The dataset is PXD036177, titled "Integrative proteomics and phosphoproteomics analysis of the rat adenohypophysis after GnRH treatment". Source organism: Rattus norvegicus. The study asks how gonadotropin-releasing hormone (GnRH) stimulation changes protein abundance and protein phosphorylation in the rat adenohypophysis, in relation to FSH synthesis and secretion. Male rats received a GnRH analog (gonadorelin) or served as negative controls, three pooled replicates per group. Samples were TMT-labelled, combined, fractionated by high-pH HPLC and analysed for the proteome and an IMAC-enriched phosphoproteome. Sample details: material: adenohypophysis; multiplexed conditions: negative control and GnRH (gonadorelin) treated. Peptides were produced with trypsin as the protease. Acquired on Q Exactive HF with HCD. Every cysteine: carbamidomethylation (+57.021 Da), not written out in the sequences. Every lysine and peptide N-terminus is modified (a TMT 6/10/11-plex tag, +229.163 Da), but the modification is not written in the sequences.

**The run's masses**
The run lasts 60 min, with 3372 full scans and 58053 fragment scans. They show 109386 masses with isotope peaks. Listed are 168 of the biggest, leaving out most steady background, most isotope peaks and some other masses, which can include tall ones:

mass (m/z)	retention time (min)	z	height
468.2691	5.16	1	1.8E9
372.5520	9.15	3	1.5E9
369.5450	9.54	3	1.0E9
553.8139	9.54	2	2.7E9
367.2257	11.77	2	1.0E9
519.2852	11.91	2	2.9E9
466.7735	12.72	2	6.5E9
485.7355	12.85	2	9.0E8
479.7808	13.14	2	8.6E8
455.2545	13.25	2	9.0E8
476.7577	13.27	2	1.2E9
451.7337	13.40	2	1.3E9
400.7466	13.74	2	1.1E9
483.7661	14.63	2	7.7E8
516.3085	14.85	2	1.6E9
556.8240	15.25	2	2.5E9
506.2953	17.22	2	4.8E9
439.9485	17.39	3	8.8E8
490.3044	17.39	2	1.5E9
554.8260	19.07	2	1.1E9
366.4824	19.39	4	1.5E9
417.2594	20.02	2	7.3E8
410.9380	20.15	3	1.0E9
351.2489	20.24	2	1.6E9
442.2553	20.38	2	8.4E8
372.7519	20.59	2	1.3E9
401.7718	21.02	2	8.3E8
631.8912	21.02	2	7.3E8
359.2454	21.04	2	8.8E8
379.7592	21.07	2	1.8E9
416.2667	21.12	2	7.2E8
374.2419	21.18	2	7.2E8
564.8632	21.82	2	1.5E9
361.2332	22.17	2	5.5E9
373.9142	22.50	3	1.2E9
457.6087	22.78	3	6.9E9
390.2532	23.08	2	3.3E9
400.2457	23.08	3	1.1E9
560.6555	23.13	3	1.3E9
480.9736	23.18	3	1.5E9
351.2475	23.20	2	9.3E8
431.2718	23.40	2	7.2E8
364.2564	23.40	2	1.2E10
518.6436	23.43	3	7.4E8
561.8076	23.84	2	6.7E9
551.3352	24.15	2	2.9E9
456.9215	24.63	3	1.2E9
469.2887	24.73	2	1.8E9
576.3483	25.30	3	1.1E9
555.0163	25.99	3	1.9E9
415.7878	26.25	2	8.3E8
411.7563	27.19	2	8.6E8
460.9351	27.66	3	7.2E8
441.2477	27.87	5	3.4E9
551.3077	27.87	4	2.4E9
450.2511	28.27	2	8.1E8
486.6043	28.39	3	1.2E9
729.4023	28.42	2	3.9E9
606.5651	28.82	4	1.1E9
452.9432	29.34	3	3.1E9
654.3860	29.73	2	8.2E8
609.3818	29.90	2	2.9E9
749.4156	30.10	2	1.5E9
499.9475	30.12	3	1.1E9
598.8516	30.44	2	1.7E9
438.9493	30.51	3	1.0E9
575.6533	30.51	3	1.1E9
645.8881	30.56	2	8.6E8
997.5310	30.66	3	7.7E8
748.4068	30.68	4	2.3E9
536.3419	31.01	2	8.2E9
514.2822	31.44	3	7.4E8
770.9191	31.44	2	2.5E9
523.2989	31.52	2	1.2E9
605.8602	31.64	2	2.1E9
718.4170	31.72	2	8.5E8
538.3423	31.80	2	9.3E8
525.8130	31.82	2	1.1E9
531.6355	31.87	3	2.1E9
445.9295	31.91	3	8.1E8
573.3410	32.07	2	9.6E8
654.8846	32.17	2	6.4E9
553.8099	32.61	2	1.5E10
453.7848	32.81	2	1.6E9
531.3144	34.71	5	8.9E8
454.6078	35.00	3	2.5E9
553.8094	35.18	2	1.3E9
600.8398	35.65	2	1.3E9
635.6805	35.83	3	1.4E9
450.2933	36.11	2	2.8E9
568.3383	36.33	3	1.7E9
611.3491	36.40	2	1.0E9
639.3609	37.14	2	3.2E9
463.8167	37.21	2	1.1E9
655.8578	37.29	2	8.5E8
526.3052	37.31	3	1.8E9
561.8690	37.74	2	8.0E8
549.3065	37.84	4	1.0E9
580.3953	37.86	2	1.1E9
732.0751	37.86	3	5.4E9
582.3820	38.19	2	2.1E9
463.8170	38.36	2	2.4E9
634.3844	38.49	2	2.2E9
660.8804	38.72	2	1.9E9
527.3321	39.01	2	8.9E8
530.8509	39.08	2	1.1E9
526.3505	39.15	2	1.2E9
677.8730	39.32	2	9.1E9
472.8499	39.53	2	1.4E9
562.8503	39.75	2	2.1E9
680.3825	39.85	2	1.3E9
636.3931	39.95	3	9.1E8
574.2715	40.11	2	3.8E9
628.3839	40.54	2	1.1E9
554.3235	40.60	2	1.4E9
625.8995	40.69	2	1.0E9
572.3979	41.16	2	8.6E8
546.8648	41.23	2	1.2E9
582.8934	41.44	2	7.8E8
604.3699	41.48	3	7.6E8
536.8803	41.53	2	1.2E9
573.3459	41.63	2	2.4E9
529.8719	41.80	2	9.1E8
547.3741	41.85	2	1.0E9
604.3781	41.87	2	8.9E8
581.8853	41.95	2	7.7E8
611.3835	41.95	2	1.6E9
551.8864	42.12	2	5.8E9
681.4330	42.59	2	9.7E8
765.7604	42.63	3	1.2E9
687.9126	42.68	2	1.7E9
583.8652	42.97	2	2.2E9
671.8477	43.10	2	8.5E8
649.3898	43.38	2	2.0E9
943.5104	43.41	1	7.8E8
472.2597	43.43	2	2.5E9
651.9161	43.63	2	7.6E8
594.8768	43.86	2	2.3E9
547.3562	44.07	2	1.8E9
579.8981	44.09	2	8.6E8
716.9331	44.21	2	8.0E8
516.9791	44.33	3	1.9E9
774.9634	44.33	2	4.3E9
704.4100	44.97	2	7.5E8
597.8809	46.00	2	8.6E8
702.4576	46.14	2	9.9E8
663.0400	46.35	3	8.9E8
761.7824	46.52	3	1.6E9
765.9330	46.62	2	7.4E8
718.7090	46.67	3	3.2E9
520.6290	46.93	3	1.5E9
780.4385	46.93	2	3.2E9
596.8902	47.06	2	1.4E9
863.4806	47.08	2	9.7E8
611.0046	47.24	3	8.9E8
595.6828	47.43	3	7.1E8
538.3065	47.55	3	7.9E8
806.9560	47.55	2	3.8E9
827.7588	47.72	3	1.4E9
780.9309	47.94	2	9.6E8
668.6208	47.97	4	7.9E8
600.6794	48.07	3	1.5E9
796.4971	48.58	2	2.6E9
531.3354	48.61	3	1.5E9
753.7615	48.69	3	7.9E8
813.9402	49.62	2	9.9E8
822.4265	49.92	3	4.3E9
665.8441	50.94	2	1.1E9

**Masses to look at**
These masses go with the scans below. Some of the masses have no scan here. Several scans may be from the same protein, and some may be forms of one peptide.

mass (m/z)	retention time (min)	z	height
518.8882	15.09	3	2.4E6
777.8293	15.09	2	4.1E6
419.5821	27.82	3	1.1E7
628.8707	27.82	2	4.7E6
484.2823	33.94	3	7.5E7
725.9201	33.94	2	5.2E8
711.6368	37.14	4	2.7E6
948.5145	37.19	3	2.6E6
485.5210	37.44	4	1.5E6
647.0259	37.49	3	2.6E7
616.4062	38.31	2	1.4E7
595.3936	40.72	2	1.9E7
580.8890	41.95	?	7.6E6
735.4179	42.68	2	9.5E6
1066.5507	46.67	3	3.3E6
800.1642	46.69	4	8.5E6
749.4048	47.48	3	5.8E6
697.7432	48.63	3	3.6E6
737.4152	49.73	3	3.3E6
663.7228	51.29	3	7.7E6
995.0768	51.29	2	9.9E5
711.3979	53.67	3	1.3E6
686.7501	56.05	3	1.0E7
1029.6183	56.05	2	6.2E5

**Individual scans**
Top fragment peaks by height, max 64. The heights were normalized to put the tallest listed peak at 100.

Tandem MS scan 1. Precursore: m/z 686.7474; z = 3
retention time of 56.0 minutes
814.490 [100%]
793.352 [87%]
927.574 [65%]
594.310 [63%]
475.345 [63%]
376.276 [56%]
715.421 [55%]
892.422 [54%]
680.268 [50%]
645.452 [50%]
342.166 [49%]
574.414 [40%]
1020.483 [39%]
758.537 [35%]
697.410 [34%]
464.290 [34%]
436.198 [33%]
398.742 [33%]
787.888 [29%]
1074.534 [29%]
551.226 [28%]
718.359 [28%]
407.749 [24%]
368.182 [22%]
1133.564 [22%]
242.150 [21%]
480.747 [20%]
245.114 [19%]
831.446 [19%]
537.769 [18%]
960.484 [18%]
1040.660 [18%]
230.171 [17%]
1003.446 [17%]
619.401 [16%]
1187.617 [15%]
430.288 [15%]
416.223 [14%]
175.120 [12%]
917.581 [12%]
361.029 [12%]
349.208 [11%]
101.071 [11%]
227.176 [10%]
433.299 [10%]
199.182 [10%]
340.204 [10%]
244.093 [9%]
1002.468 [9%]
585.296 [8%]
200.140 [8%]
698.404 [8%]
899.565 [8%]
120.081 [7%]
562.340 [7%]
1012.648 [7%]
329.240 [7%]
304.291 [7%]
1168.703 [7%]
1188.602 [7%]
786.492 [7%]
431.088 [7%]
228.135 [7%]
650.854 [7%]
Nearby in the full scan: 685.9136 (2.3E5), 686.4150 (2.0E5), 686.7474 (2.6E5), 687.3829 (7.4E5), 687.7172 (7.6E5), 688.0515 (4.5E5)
Assignments: 376.28 is y(1) +K, 475.35 is y(2) +V, 574.41 is y(3) +V, 645.45 is y(4) +A, 758.54 is y(5) +L, 718.36 is b(5), 831.45 is b(6) +L, 960.48 is b(7) +E, 1074.53 is b(8) +N, 1187.62 is b(9) +L, 230.17 is cleaved tag
Top hit: ETSGNLENLLLAVVK, 99%

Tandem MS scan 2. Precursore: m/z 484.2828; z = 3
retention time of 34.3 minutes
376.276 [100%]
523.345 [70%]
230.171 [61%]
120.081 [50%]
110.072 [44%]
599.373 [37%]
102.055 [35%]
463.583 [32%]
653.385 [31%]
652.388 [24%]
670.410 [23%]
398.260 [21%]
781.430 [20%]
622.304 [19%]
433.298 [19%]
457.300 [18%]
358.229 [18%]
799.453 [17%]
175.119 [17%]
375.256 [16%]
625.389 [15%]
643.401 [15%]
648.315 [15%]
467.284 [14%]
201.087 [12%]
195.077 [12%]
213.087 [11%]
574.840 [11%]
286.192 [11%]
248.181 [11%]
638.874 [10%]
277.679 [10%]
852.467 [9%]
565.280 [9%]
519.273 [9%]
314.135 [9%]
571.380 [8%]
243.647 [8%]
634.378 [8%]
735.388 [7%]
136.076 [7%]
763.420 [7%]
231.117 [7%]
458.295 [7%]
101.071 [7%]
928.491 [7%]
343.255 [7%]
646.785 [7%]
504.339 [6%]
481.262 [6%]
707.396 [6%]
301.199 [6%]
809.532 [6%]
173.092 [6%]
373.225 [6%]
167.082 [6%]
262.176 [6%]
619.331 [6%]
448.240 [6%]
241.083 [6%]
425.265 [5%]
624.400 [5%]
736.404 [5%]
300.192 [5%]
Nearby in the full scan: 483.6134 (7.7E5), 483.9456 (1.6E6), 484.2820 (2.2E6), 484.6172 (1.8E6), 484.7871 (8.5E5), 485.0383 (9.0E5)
Assignments: 376.28 is y(1) +K, 523.35 is y(2) +F, 262.18 is y(2)++, 652.39 is y(3) +E, 781.43 is y(4) +E, 852.47 is y(5) +A, 358.23 is b(1) +Q, 599.37 is b(3) +QI, 670.41 is b(4) +A, 799.45 is b(5) +E, 928.49 is b(6) +E, 634.38 is y(3)-H2O, 763.42 is y(4)-H2O, 653.39 is b(4)-NH3, 458.30 is a(2), 571.38 is a(3), 173.09 is internal AE-CO, 201.09 is internal AE, 101.07 is immonium Q, 102.06 is immonium E, 120.08 is immonium F, 230.17 is cleaved tag
Top hit: QQIAEEFK, 99%

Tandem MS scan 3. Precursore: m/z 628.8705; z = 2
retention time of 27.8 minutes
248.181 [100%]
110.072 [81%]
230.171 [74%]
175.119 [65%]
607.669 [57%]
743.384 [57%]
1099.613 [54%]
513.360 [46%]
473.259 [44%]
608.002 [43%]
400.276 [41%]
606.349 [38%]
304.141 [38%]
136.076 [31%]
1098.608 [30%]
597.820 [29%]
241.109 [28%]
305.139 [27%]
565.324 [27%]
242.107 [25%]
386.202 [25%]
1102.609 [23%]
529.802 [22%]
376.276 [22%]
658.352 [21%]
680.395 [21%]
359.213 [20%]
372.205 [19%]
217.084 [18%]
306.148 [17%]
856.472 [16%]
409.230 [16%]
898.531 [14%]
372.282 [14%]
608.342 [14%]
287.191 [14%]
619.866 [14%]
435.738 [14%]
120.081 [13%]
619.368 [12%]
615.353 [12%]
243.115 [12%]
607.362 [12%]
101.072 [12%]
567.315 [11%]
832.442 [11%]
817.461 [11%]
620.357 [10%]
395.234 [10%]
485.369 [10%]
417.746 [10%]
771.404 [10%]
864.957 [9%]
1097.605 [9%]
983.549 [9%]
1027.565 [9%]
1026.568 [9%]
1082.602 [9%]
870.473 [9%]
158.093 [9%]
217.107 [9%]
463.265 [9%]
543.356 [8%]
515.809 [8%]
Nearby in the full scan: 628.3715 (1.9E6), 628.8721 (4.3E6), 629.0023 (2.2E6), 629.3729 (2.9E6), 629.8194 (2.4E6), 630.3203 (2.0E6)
Assignments: 175.12 is y(1) +R, 898.53 is y(7), 359.21 is b(1) +E, 771.40 is b(4) +HFQ, 386.20 is b(4)++, 870.47 is b(5) +V, 435.74 is b(5)++, 983.55 is b(6) +L, 1082.60 is b(7) +V, 158.09 is y(1)-NH3, 615.35 is a(3), 619.87 is precursor-H2O++, 620.36 is precursor-NH3++, 101.07 is immonium Q, 110.07 is immonium H, 120.08 is immonium F, 230.17 is cleaved tag
Top hit: EHFQVLVR, 60% / EFLGGHIVR, 35%
Another sequence also explains some of the peaks.

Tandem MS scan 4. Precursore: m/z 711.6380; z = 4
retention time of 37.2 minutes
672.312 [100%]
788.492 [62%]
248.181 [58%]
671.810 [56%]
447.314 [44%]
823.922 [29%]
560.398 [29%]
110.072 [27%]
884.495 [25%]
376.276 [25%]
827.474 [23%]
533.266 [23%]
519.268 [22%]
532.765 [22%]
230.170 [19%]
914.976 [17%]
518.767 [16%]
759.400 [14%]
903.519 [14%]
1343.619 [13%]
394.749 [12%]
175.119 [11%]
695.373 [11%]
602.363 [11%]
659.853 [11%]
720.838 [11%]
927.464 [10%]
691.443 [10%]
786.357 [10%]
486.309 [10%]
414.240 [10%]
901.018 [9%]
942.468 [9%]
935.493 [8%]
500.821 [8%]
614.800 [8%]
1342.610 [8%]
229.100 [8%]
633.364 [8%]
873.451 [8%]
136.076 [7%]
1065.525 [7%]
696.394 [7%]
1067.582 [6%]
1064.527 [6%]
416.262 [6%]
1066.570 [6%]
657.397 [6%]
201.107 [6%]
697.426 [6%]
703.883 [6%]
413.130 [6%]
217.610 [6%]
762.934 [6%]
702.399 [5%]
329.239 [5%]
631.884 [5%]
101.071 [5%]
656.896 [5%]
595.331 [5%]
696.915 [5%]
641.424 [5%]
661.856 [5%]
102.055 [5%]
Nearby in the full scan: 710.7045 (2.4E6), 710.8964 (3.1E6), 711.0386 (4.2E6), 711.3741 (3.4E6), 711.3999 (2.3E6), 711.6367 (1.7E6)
Assignments: 175.12 is y(1) +R, 416.26 is y(4) +AVA, 602.36 is y(6) +SV, 827.47 is y(8) +PQ, 414.24 is y(8)++, 884.50 is y(9) +G, 329.24 is b(1) +V, 641.42 is b(4) +IAQ, 595.33 is b(9)++, 659.85 is b(10)++ +E, 695.37 is b(11)++ +A, 759.40 is b(12)++ +Q, 823.92 is b(13)++ +E, 873.45 is b(14)++ +V, 914.98 is b(15)-H2O++, 101.07 is immonium Q, 102.06 is immonium E, 110.07 is immonium H, 230.17 is cleaved tag
Top hit: VIAQPENHAEAQEVTIGPQSVAVAR, 99%

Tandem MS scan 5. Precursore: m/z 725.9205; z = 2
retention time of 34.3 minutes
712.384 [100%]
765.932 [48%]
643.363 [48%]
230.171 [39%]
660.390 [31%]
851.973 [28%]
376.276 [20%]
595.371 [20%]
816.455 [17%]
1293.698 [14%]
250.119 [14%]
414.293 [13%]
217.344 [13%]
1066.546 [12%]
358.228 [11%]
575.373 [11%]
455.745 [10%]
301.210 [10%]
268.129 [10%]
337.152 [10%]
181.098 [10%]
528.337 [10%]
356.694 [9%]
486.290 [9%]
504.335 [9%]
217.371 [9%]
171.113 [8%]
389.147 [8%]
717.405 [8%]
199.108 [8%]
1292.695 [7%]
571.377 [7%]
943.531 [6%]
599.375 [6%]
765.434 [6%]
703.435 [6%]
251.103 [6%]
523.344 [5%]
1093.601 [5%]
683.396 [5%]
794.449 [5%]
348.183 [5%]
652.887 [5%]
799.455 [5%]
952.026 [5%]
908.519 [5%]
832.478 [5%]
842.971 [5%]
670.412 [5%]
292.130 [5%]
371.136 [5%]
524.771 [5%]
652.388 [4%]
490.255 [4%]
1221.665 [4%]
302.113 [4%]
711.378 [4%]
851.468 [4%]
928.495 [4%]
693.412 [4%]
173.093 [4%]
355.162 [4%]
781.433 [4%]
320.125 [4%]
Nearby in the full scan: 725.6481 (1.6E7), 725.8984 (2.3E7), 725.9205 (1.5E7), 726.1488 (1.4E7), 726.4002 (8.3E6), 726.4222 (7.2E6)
The same neutral mass as scan 2, in a different charge state and at about the same time. The peaks in common include that scan's b(3), b(4), b(5), b(6), y(1), y(2), y(3) and y(4).
Assignments: 376.28 is y(1) +K, 523.34 is y(2) +F, 652.39 is y(3) +E, 781.43 is y(4) +E, 1093.60 is y(7) +QIA, 358.23 is b(1) +Q, 486.29 is b(2) +Q, 599.38 is b(3) +I, 670.41 is b(4) +A, 799.46 is b(5) +E, 928.50 is b(6) +E, 571.38 is a(3), 717.41 is precursor-NH3++, 230.17 is cleaved tag
Top hit: QQIAEEFK, 90%

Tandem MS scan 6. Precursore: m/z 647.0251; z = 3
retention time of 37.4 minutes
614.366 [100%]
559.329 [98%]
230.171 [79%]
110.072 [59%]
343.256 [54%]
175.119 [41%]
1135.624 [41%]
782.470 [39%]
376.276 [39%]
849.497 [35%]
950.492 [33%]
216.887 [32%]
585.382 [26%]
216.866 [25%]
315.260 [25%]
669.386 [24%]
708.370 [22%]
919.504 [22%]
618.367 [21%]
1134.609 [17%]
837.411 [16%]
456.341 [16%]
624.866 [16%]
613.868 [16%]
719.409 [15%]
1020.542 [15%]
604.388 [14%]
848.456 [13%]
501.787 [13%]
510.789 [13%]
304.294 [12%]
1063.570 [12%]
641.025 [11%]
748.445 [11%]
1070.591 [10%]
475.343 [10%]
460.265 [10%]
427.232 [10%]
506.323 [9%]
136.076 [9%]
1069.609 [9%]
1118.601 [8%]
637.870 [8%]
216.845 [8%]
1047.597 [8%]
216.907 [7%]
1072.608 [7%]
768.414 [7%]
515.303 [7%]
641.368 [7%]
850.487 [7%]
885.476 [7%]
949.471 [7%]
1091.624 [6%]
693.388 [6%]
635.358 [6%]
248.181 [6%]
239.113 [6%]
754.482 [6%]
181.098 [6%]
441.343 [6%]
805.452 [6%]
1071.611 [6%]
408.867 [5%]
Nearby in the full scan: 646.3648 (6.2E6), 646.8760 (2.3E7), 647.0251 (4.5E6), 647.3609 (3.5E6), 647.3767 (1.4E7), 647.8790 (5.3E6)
Assignments: 376.28 is y(1) +K, 475.34 is y(2) +V, 604.39 is y(3) +E, 719.41 is y(4) +D, 848.46 is y(5) +E, 919.50 is y(6) +A, 1020.54 is y(7) +T, 343.26 is b(1) +I, 506.32 is b(2) +Y, 669.39 is b(3) +Y, 782.47 is b(4) +I, 460.27 is b(5)++ +H, 510.79 is b(6)++ +T, 1091.62 is b(7) +A, 708.37 is y(10)-H2O++, 501.79 is b(6)-H2O++, 315.26 is a(1), 641.03 is precursor-H2O+++, 110.07 is immonium H, 136.08 is immonium Y, 230.17 is cleaved tag
Top hit: IYYIHTAEDEVK, 99%
Probable second peptide in the scan: LLEYTPTAR (2+), giving 175.12 is y(1), 456.34 is b(2), 585.38 is b(3), 748.45 is b(4), 837.41 is y(7), 849.50 is b(5), 950.49 is y(8), 1047.60 is b(7)

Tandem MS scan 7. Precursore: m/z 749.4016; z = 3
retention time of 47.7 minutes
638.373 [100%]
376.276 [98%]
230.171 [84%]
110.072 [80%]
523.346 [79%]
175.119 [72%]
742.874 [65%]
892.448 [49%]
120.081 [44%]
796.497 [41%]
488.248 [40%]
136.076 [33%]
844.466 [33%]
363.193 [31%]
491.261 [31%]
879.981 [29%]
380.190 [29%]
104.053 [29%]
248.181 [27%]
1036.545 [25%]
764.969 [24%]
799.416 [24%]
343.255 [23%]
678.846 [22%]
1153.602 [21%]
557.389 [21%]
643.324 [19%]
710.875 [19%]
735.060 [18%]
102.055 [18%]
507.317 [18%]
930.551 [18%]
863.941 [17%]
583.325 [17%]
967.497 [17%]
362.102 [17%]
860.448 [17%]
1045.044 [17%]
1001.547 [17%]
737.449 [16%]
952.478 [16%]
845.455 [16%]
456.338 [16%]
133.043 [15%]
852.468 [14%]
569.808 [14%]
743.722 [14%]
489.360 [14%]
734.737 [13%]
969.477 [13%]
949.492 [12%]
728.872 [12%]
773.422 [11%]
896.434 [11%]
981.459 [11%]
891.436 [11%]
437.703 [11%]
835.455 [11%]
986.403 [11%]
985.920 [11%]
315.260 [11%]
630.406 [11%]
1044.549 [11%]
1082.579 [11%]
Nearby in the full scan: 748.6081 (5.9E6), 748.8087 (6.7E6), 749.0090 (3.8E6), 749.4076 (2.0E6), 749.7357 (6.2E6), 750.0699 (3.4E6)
Assignments: 175.12 is y(1) +R, 488.25 is y(4) +TPD, 380.19 is y(6)++ +RD, 437.70 is y(7)++ +D, 952.48 is y(16)++, 343.26 is b(1) +L, 456.34 is b(2) +I, 557.39 is b(3) +T, 930.55 is b(6) +PFE, 879.98 is b(13)++, 1036.55 is b(16)++ +TPD, 315.26 is a(1), 743.72 is precursor-NH3+++, 102.06 is immonium E, 120.08 is immonium F, 230.17 is cleaved tag
Top hit: LITPFELTVEDRDTPDR, 90%
Probable second peptide in the scan: TVLSANADHMAQIEGLM(ox)DDVDFK (4+), giving 376.28 is y(1), 523.35 is y(2), 630.41 is b(4), 638.37 is y(3), 852.47 is y(5), 967.50 is y(6), 1001.55 is b(8)

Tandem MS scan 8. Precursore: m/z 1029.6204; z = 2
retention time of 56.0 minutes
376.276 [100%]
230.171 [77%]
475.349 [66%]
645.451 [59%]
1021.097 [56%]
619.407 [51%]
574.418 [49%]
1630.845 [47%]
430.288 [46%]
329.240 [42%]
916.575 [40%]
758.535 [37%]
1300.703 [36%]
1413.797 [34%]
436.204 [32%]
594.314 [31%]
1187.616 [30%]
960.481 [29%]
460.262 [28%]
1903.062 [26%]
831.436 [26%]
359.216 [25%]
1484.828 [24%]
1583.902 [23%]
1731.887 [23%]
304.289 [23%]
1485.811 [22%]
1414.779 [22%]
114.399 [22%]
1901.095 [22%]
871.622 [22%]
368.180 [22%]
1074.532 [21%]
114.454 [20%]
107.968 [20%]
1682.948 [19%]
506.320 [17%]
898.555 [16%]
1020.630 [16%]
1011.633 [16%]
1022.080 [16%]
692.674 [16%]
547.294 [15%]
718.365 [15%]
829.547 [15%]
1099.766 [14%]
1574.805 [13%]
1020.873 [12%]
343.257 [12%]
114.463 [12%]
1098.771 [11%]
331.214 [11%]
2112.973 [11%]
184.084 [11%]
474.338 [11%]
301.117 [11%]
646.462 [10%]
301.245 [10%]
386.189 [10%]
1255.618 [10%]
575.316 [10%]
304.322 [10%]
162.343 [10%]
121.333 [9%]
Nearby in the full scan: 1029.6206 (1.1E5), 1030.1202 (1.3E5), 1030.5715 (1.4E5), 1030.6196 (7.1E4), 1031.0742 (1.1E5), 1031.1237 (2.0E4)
The same neutral mass as scan 1, in a different charge state and at about the same time. The peaks in common include that scan's b(7), b(8), b(9), y(1), y(2), y(3), y(4) and y(5).
Assignments: 376.28 is y(1) +K, 475.35 is y(2) +V, 574.42 is y(3) +V, 645.45 is y(4) +A, 758.54 is y(5) +L, 871.62 is y(6) +L, 359.22 is b(1) +E, 460.26 is b(2) +T, 547.29 is b(3) +S, 718.37 is b(5) +GN, 831.44 is b(6) +L, 960.48 is b(7) +E, 1074.53 is b(8) +N, 1187.62 is b(9) +L, 1300.70 is b(10) +L, 1413.80 is b(11) +L, 1484.83 is b(12) +A, 1583.90 is b(13) +V, 1682.95 is b(14) +V, 331.21 is a(1), 1021.10 is precursor-NH3++, 230.17 is cleaved tag
Top hit: ETSGNLENLLLAVVK, 99%

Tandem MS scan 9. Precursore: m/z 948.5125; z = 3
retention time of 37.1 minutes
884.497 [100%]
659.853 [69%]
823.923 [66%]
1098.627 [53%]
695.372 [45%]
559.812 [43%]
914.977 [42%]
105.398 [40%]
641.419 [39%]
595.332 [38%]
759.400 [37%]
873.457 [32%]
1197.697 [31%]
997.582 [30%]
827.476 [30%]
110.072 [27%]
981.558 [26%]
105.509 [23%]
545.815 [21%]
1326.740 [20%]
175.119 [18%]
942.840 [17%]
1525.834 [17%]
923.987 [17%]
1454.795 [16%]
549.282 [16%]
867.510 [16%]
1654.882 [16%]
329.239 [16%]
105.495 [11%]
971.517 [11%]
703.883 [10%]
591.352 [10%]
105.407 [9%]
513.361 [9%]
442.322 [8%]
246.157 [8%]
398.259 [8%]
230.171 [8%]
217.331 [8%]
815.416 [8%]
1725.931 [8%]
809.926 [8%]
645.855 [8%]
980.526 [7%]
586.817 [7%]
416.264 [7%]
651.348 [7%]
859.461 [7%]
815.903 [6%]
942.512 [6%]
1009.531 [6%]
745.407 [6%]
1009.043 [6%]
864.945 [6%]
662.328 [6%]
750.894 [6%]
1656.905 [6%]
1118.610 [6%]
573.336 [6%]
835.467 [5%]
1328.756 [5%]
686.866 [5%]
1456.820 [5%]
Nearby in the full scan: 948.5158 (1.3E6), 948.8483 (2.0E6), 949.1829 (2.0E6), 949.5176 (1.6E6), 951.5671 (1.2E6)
Same neutral mass as scan 4, at another charge and at about the same time. The peaks in common include that scan's b(11)++, b(12)++, b(13)++, b(14)++, y(1), y(4), y(8) and y(9).
Assignments: 175.12 is y(1) +R, 246.16 is y(2) +A, 416.26 is y(4) +AV, 827.48 is y(8), 884.50 is y(9) +G, 997.58 is y(10) +I, 1098.63 is y(11) +T, 1197.70 is y(12) +V, 1326.74 is y(13) +E, 1454.80 is y(14) +Q, 1525.83 is y(15) +A, 1654.88 is y(16) +E, 1725.93 is y(17) +A, 329.24 is b(1) +V, 442.32 is b(2) +I, 513.36 is b(3) +A, 641.42 is b(4) +Q, 867.51 is b(6) +PE, 981.56 is b(7) +N, 1118.61 is b(8) +H, 559.81 is b(8)++, 595.33 is b(9)++ +A, 659.85 is b(10)++ +E, 695.37 is b(11)++ +A, 759.40 is b(12)++ +Q, 823.92 is b(13)++ +E, 873.46 is b(14)++ +V, 923.99 is b(15)++ +T, 980.53 is b(16)++ +I, 1009.04 is b(17)++ +G, 586.82 is b(9)-NH3++, 750.89 is b(12)-NH3++, 815.42 is b(13)-NH3++, 864.95 is b(14)-NH3++, 914.98 is b(15)-H2O++, 971.52 is b(16)-H2O++, 942.51 is precursor-H2O+++, 942.84 is precursor-NH3+++, 110.07 is immonium H, 230.17 is cleaved tag
Top hit: VIAQPENHAEAQEVTIGPQSVAVAR, 99%

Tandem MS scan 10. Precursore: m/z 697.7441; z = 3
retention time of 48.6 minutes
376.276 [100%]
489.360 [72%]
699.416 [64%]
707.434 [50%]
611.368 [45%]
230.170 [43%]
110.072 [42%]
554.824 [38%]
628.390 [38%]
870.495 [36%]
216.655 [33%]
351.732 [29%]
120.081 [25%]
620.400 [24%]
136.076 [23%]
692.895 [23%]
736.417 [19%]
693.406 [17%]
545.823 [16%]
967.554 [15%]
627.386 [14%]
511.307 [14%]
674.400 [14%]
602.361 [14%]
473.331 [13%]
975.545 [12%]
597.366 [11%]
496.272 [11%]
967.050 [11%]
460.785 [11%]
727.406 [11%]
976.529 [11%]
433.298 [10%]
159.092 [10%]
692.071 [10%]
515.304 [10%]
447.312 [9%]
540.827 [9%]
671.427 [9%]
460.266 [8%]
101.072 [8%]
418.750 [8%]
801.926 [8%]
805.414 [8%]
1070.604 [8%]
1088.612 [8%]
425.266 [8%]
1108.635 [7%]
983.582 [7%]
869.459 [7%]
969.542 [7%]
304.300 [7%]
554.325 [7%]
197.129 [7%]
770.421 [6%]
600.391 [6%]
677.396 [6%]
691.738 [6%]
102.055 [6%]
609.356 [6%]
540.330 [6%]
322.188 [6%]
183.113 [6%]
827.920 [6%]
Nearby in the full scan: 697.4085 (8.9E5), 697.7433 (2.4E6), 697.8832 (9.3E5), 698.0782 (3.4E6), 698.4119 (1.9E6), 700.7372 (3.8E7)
Assignments: 376.28 is y(1) +K, 489.36 is y(2) +I, 620.40 is y(3) +M, 707.43 is y(4) +S, 870.50 is y(5) +Y, 983.58 is y(6) +L, 1070.60 is y(7) +S, 351.73 is b(2)++ +KN(deam), 425.27 is b(3)++ +F, 460.79 is b(4)++ +A, 511.31 is b(5)++ +T, 1108.64 is b(6) +S, 554.82 is b(6)++, 611.37 is b(7)++ +L, 692.90 is b(8)++ +Y, 736.42 is b(9)++ +S, 801.93 is b(10)++ +M, 545.82 is b(6)-H2O++, 602.36 is b(7)-H2O++, 727.41 is b(9)-H2O++, 691.74 is precursor-H2O+++, 692.07 is precursor-NH3+++, 120.08 is immonium F, 136.08 is immonium Y, 230.17 is cleaved tag
Top hit: KN(deam)FATSLYSMIK, 99%

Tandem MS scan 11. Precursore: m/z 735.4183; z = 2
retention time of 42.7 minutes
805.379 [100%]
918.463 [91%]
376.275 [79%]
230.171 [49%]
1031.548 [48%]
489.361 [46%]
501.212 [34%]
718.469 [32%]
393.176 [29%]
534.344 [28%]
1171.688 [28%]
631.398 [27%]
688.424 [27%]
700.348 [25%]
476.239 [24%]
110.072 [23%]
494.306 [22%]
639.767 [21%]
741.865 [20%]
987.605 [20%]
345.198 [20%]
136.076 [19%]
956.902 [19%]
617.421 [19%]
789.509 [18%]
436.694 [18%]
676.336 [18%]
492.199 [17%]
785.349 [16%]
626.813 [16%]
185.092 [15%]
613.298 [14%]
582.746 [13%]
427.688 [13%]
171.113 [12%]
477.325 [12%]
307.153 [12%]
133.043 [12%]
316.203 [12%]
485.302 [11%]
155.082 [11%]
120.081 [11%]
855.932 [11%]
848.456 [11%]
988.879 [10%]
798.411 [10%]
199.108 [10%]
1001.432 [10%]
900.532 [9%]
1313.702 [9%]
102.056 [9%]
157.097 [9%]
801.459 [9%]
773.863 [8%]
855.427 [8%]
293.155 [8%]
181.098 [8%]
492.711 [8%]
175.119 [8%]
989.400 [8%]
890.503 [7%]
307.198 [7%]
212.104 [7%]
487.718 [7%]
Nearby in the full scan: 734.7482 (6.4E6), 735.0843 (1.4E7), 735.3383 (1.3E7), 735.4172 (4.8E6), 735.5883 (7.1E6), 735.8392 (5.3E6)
Assignments: none made
Top hit: not identified

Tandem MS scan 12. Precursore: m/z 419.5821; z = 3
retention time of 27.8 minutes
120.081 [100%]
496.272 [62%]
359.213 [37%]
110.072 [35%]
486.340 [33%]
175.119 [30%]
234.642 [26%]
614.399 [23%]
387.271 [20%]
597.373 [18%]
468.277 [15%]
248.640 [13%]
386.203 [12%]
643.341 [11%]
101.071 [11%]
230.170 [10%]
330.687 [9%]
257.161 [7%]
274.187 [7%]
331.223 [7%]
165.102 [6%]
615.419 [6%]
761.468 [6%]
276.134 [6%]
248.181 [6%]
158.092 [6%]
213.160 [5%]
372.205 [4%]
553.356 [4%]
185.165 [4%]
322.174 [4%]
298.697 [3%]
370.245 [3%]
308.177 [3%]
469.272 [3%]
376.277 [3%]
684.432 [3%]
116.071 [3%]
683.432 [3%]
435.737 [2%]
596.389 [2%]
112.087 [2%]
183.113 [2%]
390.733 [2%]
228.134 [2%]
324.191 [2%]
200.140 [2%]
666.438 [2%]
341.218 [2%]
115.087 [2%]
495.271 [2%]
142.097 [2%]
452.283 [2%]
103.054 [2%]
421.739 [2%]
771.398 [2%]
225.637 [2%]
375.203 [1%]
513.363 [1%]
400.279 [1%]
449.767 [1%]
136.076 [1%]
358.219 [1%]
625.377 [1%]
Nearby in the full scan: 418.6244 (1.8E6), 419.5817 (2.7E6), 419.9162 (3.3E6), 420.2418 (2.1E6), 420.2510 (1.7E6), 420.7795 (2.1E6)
Assignments: 175.12 is y(1) +R, 274.19 is y(2) +V, 387.27 is y(3) +L, 486.34 is y(4) +V, 614.40 is y(5) +Q, 761.47 is y(6) +F, 449.77 is y(7)++ +H, 359.21 is b(1) +E, 496.27 is b(2) +H, 248.64 is b(2)++, 643.34 is b(3) +F, 322.17 is b(3)++, 771.40 is b(4) +Q, 386.20 is b(4)++, 435.74 is b(5)++ +V, 158.09 is y(1)-NH3, 257.16 is y(2)-NH3, 370.25 is y(3)-NH3, 597.37 is y(5)-NH3, 468.28 is a(2), 185.17 is internal VL-CO, 200.14 is internal QV-CO, 213.16 is internal VL, 228.13 is internal QV, 276.13 is internal FQ, 341.22 is internal QVL, 375.20 is internal FQV, 101.07 is immonium Q, 110.07 is immonium H, 112.09 is immonium R-NH3, 120.08 is immonium F, 230.17 is cleaved tag
Top hit: EHFQVLVR, 99%

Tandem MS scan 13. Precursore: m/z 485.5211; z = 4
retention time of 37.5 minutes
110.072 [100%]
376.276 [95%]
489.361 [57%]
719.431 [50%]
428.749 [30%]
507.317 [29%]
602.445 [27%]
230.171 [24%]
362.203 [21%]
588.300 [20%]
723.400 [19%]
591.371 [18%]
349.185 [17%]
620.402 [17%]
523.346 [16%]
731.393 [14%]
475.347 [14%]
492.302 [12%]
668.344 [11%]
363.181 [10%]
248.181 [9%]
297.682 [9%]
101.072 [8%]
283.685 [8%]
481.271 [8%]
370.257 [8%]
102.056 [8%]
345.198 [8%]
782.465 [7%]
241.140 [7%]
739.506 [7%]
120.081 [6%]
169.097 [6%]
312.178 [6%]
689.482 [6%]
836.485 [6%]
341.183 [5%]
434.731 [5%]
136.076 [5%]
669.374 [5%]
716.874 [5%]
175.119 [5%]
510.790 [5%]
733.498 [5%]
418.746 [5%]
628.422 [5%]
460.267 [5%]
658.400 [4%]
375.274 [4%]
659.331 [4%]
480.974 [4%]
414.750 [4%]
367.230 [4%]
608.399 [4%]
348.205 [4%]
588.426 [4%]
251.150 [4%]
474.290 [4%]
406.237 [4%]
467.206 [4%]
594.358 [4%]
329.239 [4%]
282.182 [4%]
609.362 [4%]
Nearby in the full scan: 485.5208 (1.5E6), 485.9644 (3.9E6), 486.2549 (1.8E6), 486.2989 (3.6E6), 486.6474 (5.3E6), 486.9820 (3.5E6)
The same neutral mass as scan 6, at another charge and at about the same time. Recurring here: that scan's b(3), b(4), b(5)++, b(6)++, y(1) and y(2).
Assignments: 376.28 is y(1) +K, 475.35 is y(2) +V, 669.37 is b(3) +IYY, 782.47 is b(4) +I, 460.27 is b(5)++ +H, 510.79 is b(6)++ +T, 668.34 is b(9)++ +AED, 659.33 is b(9)-H2O++, 102.06 is immonium E, 110.07 is immonium H, 136.08 is immonium Y, 230.17 is cleaved tag
Top hit: IYYIHTAEDEVK, 99%
Probable second peptide in the scan: HNLEILMK (3+), giving 481.27 is b(2), 507.32 is y(2), 594.36 is b(3), 620.40 is y(3), 723.40 is b(4), 836.49 is b(5)

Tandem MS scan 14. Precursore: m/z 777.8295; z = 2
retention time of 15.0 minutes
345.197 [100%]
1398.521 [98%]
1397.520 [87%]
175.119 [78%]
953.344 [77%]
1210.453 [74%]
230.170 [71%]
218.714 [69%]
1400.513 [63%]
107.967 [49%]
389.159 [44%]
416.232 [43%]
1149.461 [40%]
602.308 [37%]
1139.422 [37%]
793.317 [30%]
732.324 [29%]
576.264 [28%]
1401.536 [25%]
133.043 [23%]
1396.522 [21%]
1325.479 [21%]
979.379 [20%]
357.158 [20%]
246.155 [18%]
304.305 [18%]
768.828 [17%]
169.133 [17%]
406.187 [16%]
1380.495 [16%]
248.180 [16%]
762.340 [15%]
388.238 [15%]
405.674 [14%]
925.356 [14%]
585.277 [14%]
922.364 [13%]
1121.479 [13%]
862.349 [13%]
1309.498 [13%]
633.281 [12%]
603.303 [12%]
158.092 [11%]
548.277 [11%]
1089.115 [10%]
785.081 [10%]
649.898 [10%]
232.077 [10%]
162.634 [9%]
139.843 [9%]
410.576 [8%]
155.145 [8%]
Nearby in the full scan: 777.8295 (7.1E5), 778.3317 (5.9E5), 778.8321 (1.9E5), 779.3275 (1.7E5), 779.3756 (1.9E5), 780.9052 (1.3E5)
Assignments: 175.12 is y(1) +R, 246.16 is y(2) +A, 406.19 is y(3) +C, 602.31 is y(5) +PV, 762.34 is y(6) +C, 922.36 is y(7) +C, 979.38 is y(8) +G, 1139.42 is y(9) +C, 1210.45 is y(10) +A, 345.20 is b(1) +D, 416.23 is b(2) +A, 576.26 is b(3) +C, 633.28 is b(4) +G, 793.32 is b(5) +C, 953.34 is b(6) +C, 1149.46 is b(8) +PV, 1309.50 is b(9) +C, 158.09 is y(1)-NH3, 389.16 is y(3)-NH3, 585.28 is y(5)-NH3, 388.24 is a(2), 548.28 is a(3), 925.36 is a(6), 1121.48 is a(8), 768.83 is precursor-H2O++, 232.08 is internal AC, 357.16 is internal CPV, 133.04 is immonium C(cam), 230.17 is cleaved tag
Top hit: DACGCCPVCAR, 99%

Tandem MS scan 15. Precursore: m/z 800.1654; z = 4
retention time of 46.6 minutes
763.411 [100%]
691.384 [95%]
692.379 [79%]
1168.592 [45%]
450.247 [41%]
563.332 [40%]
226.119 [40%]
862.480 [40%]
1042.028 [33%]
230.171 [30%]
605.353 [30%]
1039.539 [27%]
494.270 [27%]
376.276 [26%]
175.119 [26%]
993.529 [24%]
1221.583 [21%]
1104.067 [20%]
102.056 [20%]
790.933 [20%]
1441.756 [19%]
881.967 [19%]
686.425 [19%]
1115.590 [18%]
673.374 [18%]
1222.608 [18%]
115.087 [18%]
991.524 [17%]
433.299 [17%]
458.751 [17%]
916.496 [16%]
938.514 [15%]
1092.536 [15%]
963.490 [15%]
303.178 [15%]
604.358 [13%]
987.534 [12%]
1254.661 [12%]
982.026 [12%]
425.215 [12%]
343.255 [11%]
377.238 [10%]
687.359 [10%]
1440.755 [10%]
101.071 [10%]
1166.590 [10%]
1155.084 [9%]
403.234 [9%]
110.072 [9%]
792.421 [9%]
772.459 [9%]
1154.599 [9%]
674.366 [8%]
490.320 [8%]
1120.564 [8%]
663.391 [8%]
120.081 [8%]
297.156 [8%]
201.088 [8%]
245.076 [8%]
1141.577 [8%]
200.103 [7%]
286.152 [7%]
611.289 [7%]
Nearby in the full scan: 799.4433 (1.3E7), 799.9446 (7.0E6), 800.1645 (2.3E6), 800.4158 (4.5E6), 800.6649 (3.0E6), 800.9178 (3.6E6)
Assignments: 175.12 is y(1) +R, 303.18 is y(2) +Q, 450.25 is y(3) +F, 563.33 is y(4) +L, 692.38 is y(5) +E, 763.41 is y(6) +A, 862.48 is y(7) +V, 991.52 is y(8) +E, 1120.56 is y(9) +E, 1042.03 is y(18)++, 1141.58 is y(20)++ +AQ, 604.36 is b(4), 691.38 is b(5) +S, 916.50 is b(7) +PQ, 987.53 is b(8) +A, 1115.59 is b(9) +Q, 881.97 is b(15)++, 938.51 is b(16)++ +L, 982.03 is b(17)++ +S, 1039.54 is b(18)++ +D, 1104.07 is b(19)++ +E, 1168.59 is b(20)++ +E, 286.15 is y(2)-NH3, 674.37 is y(5)-H2O, 673.37 is b(5)-H2O, 663.39 is a(5), 200.10 is internal QA, 201.09 is internal AE, 226.12 is internal PQ, 245.08 is internal DE, 297.16 is internal PQA, 425.22 is internal PQAQ, 101.07 is immonium Q, 102.06 is immonium E, 120.08 is immonium F, 230.17 is cleaved tag
Top hit: SLSSSPQAQPPRPAELSDEEVAELFQR, 99%

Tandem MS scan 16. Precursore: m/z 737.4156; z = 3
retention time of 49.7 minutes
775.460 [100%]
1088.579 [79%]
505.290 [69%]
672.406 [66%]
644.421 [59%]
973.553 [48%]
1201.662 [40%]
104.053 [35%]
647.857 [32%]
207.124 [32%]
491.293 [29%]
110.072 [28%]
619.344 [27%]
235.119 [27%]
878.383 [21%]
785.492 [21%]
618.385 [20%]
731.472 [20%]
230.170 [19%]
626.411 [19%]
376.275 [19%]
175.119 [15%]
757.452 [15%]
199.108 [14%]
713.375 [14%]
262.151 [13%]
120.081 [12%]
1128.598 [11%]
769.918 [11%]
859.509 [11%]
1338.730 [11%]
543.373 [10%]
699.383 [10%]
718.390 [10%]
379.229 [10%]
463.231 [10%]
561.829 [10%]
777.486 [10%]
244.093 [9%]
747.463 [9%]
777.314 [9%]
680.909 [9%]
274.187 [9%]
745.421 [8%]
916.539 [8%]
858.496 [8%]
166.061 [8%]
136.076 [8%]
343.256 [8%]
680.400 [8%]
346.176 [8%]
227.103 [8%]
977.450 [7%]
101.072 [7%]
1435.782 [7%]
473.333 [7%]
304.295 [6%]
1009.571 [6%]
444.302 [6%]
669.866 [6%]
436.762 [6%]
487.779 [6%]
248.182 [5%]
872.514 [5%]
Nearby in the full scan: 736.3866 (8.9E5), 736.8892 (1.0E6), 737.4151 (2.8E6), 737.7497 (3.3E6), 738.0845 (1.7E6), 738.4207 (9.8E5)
Assignments: 175.12 is y(1) +R, 672.41 is y(6), 785.49 is y(7) +L, 916.54 is y(8) +M, 973.55 is y(9) +G, 1088.58 is y(10) +D, 1201.66 is y(11) +I, 1338.73 is y(12) +H, 669.87 is y(12)++, 1435.78 is y(13) +P, 718.39 is y(13)++, 343.26 is b(1) +L, 444.30 is b(2) +T, 543.37 is b(3) +V, 644.42 is b(4) +T, 775.46 is b(5) +M, 872.51 is b(6) +P, 1009.57 is b(7) +H, 505.29 is b(7)++, 561.83 is b(8)++ +I, 619.34 is b(9)++ +D, 647.86 is b(10)++ +G, 713.38 is b(11)++ +M, 769.92 is b(12)++ +L, 346.18 is y(3)-NH3, 626.41 is b(4)-H2O, 757.45 is b(5)-H2O, 747.46 is a(5), 207.12 is internal PH-CO, 235.12 is internal PH, 463.23 is internal PHID, 104.05 is immonium M, 110.07 is immonium H, 230.17 is cleaved tag
Top hit: LTVTMPHIDGMLPVISTR, 99%

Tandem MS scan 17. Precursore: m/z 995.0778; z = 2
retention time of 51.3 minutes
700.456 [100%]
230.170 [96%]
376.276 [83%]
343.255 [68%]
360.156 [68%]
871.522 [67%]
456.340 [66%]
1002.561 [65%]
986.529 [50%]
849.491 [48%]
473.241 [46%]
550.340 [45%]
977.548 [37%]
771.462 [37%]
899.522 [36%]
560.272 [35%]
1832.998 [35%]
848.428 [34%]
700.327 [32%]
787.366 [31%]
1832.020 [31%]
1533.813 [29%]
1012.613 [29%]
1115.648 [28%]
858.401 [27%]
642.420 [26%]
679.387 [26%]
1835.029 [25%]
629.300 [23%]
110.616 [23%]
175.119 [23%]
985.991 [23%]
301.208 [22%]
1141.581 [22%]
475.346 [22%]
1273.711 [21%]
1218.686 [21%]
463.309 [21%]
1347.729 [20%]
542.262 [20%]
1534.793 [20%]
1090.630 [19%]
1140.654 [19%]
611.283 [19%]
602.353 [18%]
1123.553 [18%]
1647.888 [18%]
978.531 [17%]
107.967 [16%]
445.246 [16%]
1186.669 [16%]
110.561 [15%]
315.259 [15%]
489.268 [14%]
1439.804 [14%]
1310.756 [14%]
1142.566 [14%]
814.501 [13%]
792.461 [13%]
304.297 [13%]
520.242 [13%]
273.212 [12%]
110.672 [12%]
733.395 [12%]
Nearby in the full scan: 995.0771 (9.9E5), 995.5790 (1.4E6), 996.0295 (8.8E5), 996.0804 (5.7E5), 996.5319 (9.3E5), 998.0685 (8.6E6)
Assignments: 376.28 is y(1) +K, 463.31 is y(2) +S, 550.34 is y(3) +S, 679.39 is y(4) +E, 792.46 is y(5) +L, 849.49 is y(6) +G, 977.55 is y(7) +Q, 1090.63 is y(8) +L, 1218.69 is y(9) +Q, 1347.73 is y(10) +E, 1533.81 is y(11) +W, 343.26 is b(1) +L, 456.34 is b(2) +L, 642.42 is b(3) +W, 771.46 is b(4) +E, 899.52 is b(5) +Q, 1012.61 is b(6) +L, 1140.65 is b(7) +Q, 1310.76 is b(9) +GL, 1439.80 is b(10) +E, 315.26 is a(1), 871.52 is a(5), 230.17 is cleaved tag
Top hit: LLWEQLQGLESSK, 99%

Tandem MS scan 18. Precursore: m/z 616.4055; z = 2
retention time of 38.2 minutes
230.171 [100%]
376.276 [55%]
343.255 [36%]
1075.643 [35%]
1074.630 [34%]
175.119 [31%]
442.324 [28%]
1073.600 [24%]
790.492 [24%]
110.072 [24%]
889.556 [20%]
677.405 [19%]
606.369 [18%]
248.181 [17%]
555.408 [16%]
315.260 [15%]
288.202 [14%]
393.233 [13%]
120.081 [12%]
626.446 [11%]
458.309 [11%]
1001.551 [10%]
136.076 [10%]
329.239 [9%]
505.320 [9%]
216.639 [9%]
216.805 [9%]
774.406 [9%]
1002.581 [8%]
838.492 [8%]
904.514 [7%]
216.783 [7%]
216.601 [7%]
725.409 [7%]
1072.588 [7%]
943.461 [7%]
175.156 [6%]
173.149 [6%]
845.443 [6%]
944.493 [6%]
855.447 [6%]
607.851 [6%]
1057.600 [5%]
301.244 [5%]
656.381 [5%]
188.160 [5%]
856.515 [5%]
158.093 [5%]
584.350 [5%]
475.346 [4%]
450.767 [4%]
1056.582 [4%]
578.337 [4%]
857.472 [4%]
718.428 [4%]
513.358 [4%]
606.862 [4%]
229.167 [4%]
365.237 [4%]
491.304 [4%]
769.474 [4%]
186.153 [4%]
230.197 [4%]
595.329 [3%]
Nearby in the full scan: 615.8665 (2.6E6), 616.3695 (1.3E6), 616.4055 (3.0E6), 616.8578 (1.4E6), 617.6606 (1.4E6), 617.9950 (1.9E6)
Assignments: 376.28 is y(1) +K, 505.32 is y(2) +E, 606.37 is y(3) +T, 677.41 is y(4) +A, 790.49 is y(5) +L, 889.56 is y(6) +V, 343.26 is b(1) +L, 442.32 is b(2) +V, 555.41 is b(3) +L, 626.45 is b(4) +A, 315.26 is a(1), 230.17 is cleaved tag
Top hit: LVLATEK, 99%

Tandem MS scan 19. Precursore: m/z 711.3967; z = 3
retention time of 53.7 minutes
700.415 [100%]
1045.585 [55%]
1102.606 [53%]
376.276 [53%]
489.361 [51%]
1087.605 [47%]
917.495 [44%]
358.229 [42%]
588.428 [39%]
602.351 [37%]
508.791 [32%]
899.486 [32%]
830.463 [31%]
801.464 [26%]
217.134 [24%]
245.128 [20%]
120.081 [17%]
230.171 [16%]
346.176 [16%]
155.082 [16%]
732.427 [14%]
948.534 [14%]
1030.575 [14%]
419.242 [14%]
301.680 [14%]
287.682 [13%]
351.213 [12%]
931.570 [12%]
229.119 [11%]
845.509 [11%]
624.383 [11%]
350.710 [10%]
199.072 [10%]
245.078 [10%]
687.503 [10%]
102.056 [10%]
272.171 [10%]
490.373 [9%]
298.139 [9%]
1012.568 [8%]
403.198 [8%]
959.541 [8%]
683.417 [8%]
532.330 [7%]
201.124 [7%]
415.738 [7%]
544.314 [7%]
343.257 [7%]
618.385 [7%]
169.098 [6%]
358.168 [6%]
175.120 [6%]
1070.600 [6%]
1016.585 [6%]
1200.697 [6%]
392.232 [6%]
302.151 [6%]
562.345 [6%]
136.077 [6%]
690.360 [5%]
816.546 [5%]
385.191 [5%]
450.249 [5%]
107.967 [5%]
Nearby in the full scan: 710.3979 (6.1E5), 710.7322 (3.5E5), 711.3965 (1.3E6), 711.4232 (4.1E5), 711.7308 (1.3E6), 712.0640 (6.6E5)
Assignments: 175.12 is y(1) +R, 272.17 is y(2) +P, 419.24 is y(3) +F, 532.33 is y(4) +I, 700.42 is y(6) +PA, 350.71 is y(6)++, 801.46 is y(7) +T, 948.53 is y(8) +F, 1045.59 is y(9) +P, 1102.61 is y(10) +G, 358.23 is b(1) +Q, 602.35 is b(3) +PF, 830.46 is b(5) +VE, 917.50 is b(6) +S, 1030.58 is b(7) +L, 1087.61 is b(8) +G, 392.23 is y(7)-H2O++, 683.42 is b(4)-H2O, 899.49 is b(6)-H2O, 1012.57 is b(7)-H2O, 155.08 is internal GP, 169.10 is internal PA, 201.12 is internal SL, 217.13 is internal PF-CO, 229.12 is internal VE, 245.13 is internal PF, 302.15 is internal GPF, 346.18 is internal PFT, 403.20 is internal GPFT, 102.06 is immonium E, 120.08 is immonium F, 230.17 is cleaved tag
Top hit: QPFVESLGPFTPAIFPR, 99%
Probable second peptide in the scan: IFQNLNGALDEVVLK (3+), giving 376.28 is y(1), 489.36 is y(2), 588.43 is y(3), 618.39 is b(3), 687.50 is y(4), 732.43 is b(4), 816.55 is y(5), 845.51 is b(5), 931.57 is y(6), 1200.70 is b(9)

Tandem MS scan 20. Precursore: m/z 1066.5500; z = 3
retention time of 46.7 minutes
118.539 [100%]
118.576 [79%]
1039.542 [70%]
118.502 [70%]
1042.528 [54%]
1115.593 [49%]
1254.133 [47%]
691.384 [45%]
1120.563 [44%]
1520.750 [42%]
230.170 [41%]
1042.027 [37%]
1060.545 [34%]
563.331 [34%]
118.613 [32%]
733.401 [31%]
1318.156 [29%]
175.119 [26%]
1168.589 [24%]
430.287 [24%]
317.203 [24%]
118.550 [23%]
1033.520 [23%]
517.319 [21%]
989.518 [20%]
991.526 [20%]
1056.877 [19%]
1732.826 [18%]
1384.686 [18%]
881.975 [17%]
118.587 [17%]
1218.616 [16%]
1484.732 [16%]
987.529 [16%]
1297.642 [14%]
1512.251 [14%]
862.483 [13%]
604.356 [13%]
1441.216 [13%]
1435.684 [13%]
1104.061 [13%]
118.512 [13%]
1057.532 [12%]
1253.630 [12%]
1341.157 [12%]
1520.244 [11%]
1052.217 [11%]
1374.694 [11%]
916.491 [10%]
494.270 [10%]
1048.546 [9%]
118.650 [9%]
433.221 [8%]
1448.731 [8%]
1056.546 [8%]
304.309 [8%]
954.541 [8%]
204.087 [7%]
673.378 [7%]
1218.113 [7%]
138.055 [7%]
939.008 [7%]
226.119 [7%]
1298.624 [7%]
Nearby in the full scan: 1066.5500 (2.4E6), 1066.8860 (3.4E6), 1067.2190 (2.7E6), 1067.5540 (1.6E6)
The same neutral mass as scan 15, in a different charge state and at about the same time. Recurring here: scan 15's b(19)++, b(20)++, y(1), y(4), y(7), y(8), y(9) and y(18)++.
Assignments: 175.12 is y(1) +R, 563.33 is y(4) +LFQ, 862.48 is y(7) +VAE, 991.53 is y(8) +E, 1120.56 is y(9) +E, 1435.68 is y(12) +LSD, 1732.83 is y(15) +PAE, 1042.03 is y(18)++ +PPR, 1254.13 is y(22)++, 1297.64 is y(23)++ +S, 1341.16 is y(24)++ +S, 1384.69 is y(25)++ +S, 1441.22 is y(26)++ +L, 317.20 is b(1) +S, 430.29 is b(2) +L, 517.32 is b(3) +S, 604.36 is b(4) +S, 691.38 is b(5) +S, 916.49 is b(7) +PQ, 987.53 is b(8) +A, 1115.59 is b(9) +Q, 733.40 is b(12)++ +PPR, 881.98 is b(15)++ +PAE, 1039.54 is b(18)++ +LSD, 1104.06 is b(19)++ +E, 1168.59 is b(20)++ +E, 1218.11 is b(21)++ +V, 1253.63 is b(22)++ +A, 1318.16 is b(23)++ +E, 1374.69 is b(24)++ +L, 1512.25 is b(26)++ +FQ, 433.22 is y(3)-NH3, 1033.52 is y(18)-NH3++, 673.38 is b(5)-H2O, 1060.55 is precursor-H2O+++, 226.12 is internal PQ, 230.17 is cleaved tag, 1042.53 is y(18)++ M+1, 1218.62 is b(21)++ M+1
Top hit: SLSSSPQAQPPRPAELSDEEVAELFQR, 99%

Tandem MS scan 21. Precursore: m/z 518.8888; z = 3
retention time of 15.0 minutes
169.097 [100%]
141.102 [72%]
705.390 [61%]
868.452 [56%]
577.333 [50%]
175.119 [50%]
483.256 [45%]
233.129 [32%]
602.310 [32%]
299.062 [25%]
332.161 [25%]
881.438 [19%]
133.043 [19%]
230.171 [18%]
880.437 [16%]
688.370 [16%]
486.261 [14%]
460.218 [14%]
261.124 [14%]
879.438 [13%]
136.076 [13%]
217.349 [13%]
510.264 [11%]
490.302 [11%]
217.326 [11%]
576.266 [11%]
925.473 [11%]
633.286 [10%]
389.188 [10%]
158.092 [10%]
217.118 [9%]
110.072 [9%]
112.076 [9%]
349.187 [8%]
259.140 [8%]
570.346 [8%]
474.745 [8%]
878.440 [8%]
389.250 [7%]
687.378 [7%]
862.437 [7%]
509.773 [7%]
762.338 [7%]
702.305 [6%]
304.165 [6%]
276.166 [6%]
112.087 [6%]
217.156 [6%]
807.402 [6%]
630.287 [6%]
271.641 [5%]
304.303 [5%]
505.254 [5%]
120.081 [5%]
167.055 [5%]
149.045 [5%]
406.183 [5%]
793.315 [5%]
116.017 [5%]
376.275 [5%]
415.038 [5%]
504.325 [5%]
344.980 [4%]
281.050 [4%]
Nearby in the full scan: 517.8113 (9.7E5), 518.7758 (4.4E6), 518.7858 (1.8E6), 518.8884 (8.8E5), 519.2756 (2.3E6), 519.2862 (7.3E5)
Same neutral mass as scan 14, at another charge and at about the same time. The peaks in common include that scan's b(3), b(4), b(5), y(1), y(3), y(5) and y(6).
Assignments: 175.12 is y(1) +R, 406.18 is y(3) +CA, 505.25 is y(4) +V, 602.31 is y(5) +P, 762.34 is y(6) +C, 576.27 is b(3) +DAC, 633.29 is b(4) +G, 793.32 is b(5) +C, 158.09 is y(1)-NH3, 112.09 is immonium R-NH3, 133.04 is immonium C(cam), 230.17 is cleaved tag
Top hit: DACGCCPVCAR, 90%

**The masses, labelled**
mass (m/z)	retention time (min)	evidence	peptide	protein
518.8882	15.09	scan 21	DACGCCPVCAR	Igfbp7
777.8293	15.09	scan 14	DACGCCPVCAR	Igfbp7
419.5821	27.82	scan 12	EHFQVLVR	Frem2
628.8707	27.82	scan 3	EHFQVLVR (uncertain)	Frem2, if the peptide is right
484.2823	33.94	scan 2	QQIAEEFK	Anxa5
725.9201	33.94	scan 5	QQIAEEFK	Anxa5
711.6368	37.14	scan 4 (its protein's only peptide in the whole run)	VIAQPENHAEAQEVTIGPQSVAVAR	Nectin2 (rests on one peptide)
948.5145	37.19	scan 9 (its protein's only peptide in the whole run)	VIAQPENHAEAQEVTIGPQSVAVAR	Nectin2 (rests on one peptide)
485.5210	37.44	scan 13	IYYIHTAEDEVK	Frem2
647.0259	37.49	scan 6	IYYIHTAEDEVK	Frem2
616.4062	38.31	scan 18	LVLATEK	Agt
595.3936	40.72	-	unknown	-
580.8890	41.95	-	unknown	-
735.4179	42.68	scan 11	unknown	-
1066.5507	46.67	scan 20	SLSSSPQAQPPRPAELSDEEVAELFQR	Gripap1
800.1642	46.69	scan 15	SLSSSPQAQPPRPAELSDEEVAELFQR	Gripap1
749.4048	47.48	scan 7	LITPFELTVEDRDTPDR	Frem2
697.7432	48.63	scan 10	KN(deam)FATSLYSMIK	Anxa5
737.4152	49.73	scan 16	LTVTMPHIDGMLPVISTR	Frem2
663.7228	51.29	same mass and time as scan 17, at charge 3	LLWEQLQGLESSK	Gripap1
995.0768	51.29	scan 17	LLWEQLQGLESSK	Gripap1
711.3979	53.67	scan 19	QPFVESLGPFTPAIFPR	Agt
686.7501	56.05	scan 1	ETSGNLENLLLAVVK	Anxa5
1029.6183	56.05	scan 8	ETSGNLENLLLAVVK	Anxa5

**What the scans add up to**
- Scans 1, 2, 5, 8 and 10: 3 peptides of Annexin A5 (Anxa5, P14668). These scans cover residues 49-56, 226-240 and 288-299 of its 319 residues.
- Scans 6, 7, 12, 13 and 16: 4 peptides of FRAS1 related extracellular matrix 2 (Frem2, D3ZG74). These scans cover residues 358-365, 1545-1556, 1603-1619 and 2595-2612 of its 3224 residues. Scan 3 may belong here too.
- Scans 15, 17 and 20: 2 peptides of GRIP1-associated protein 1 (Gripap1, Q9JHZ4). These scans cover residues 201-213 and 684-710 of its 837 residues.
- Scans 18 and 19: 2 peptides of Angiotensinogen (Agt, P01015). These scans cover residues 79-85 and 211-227 of its 477 residues.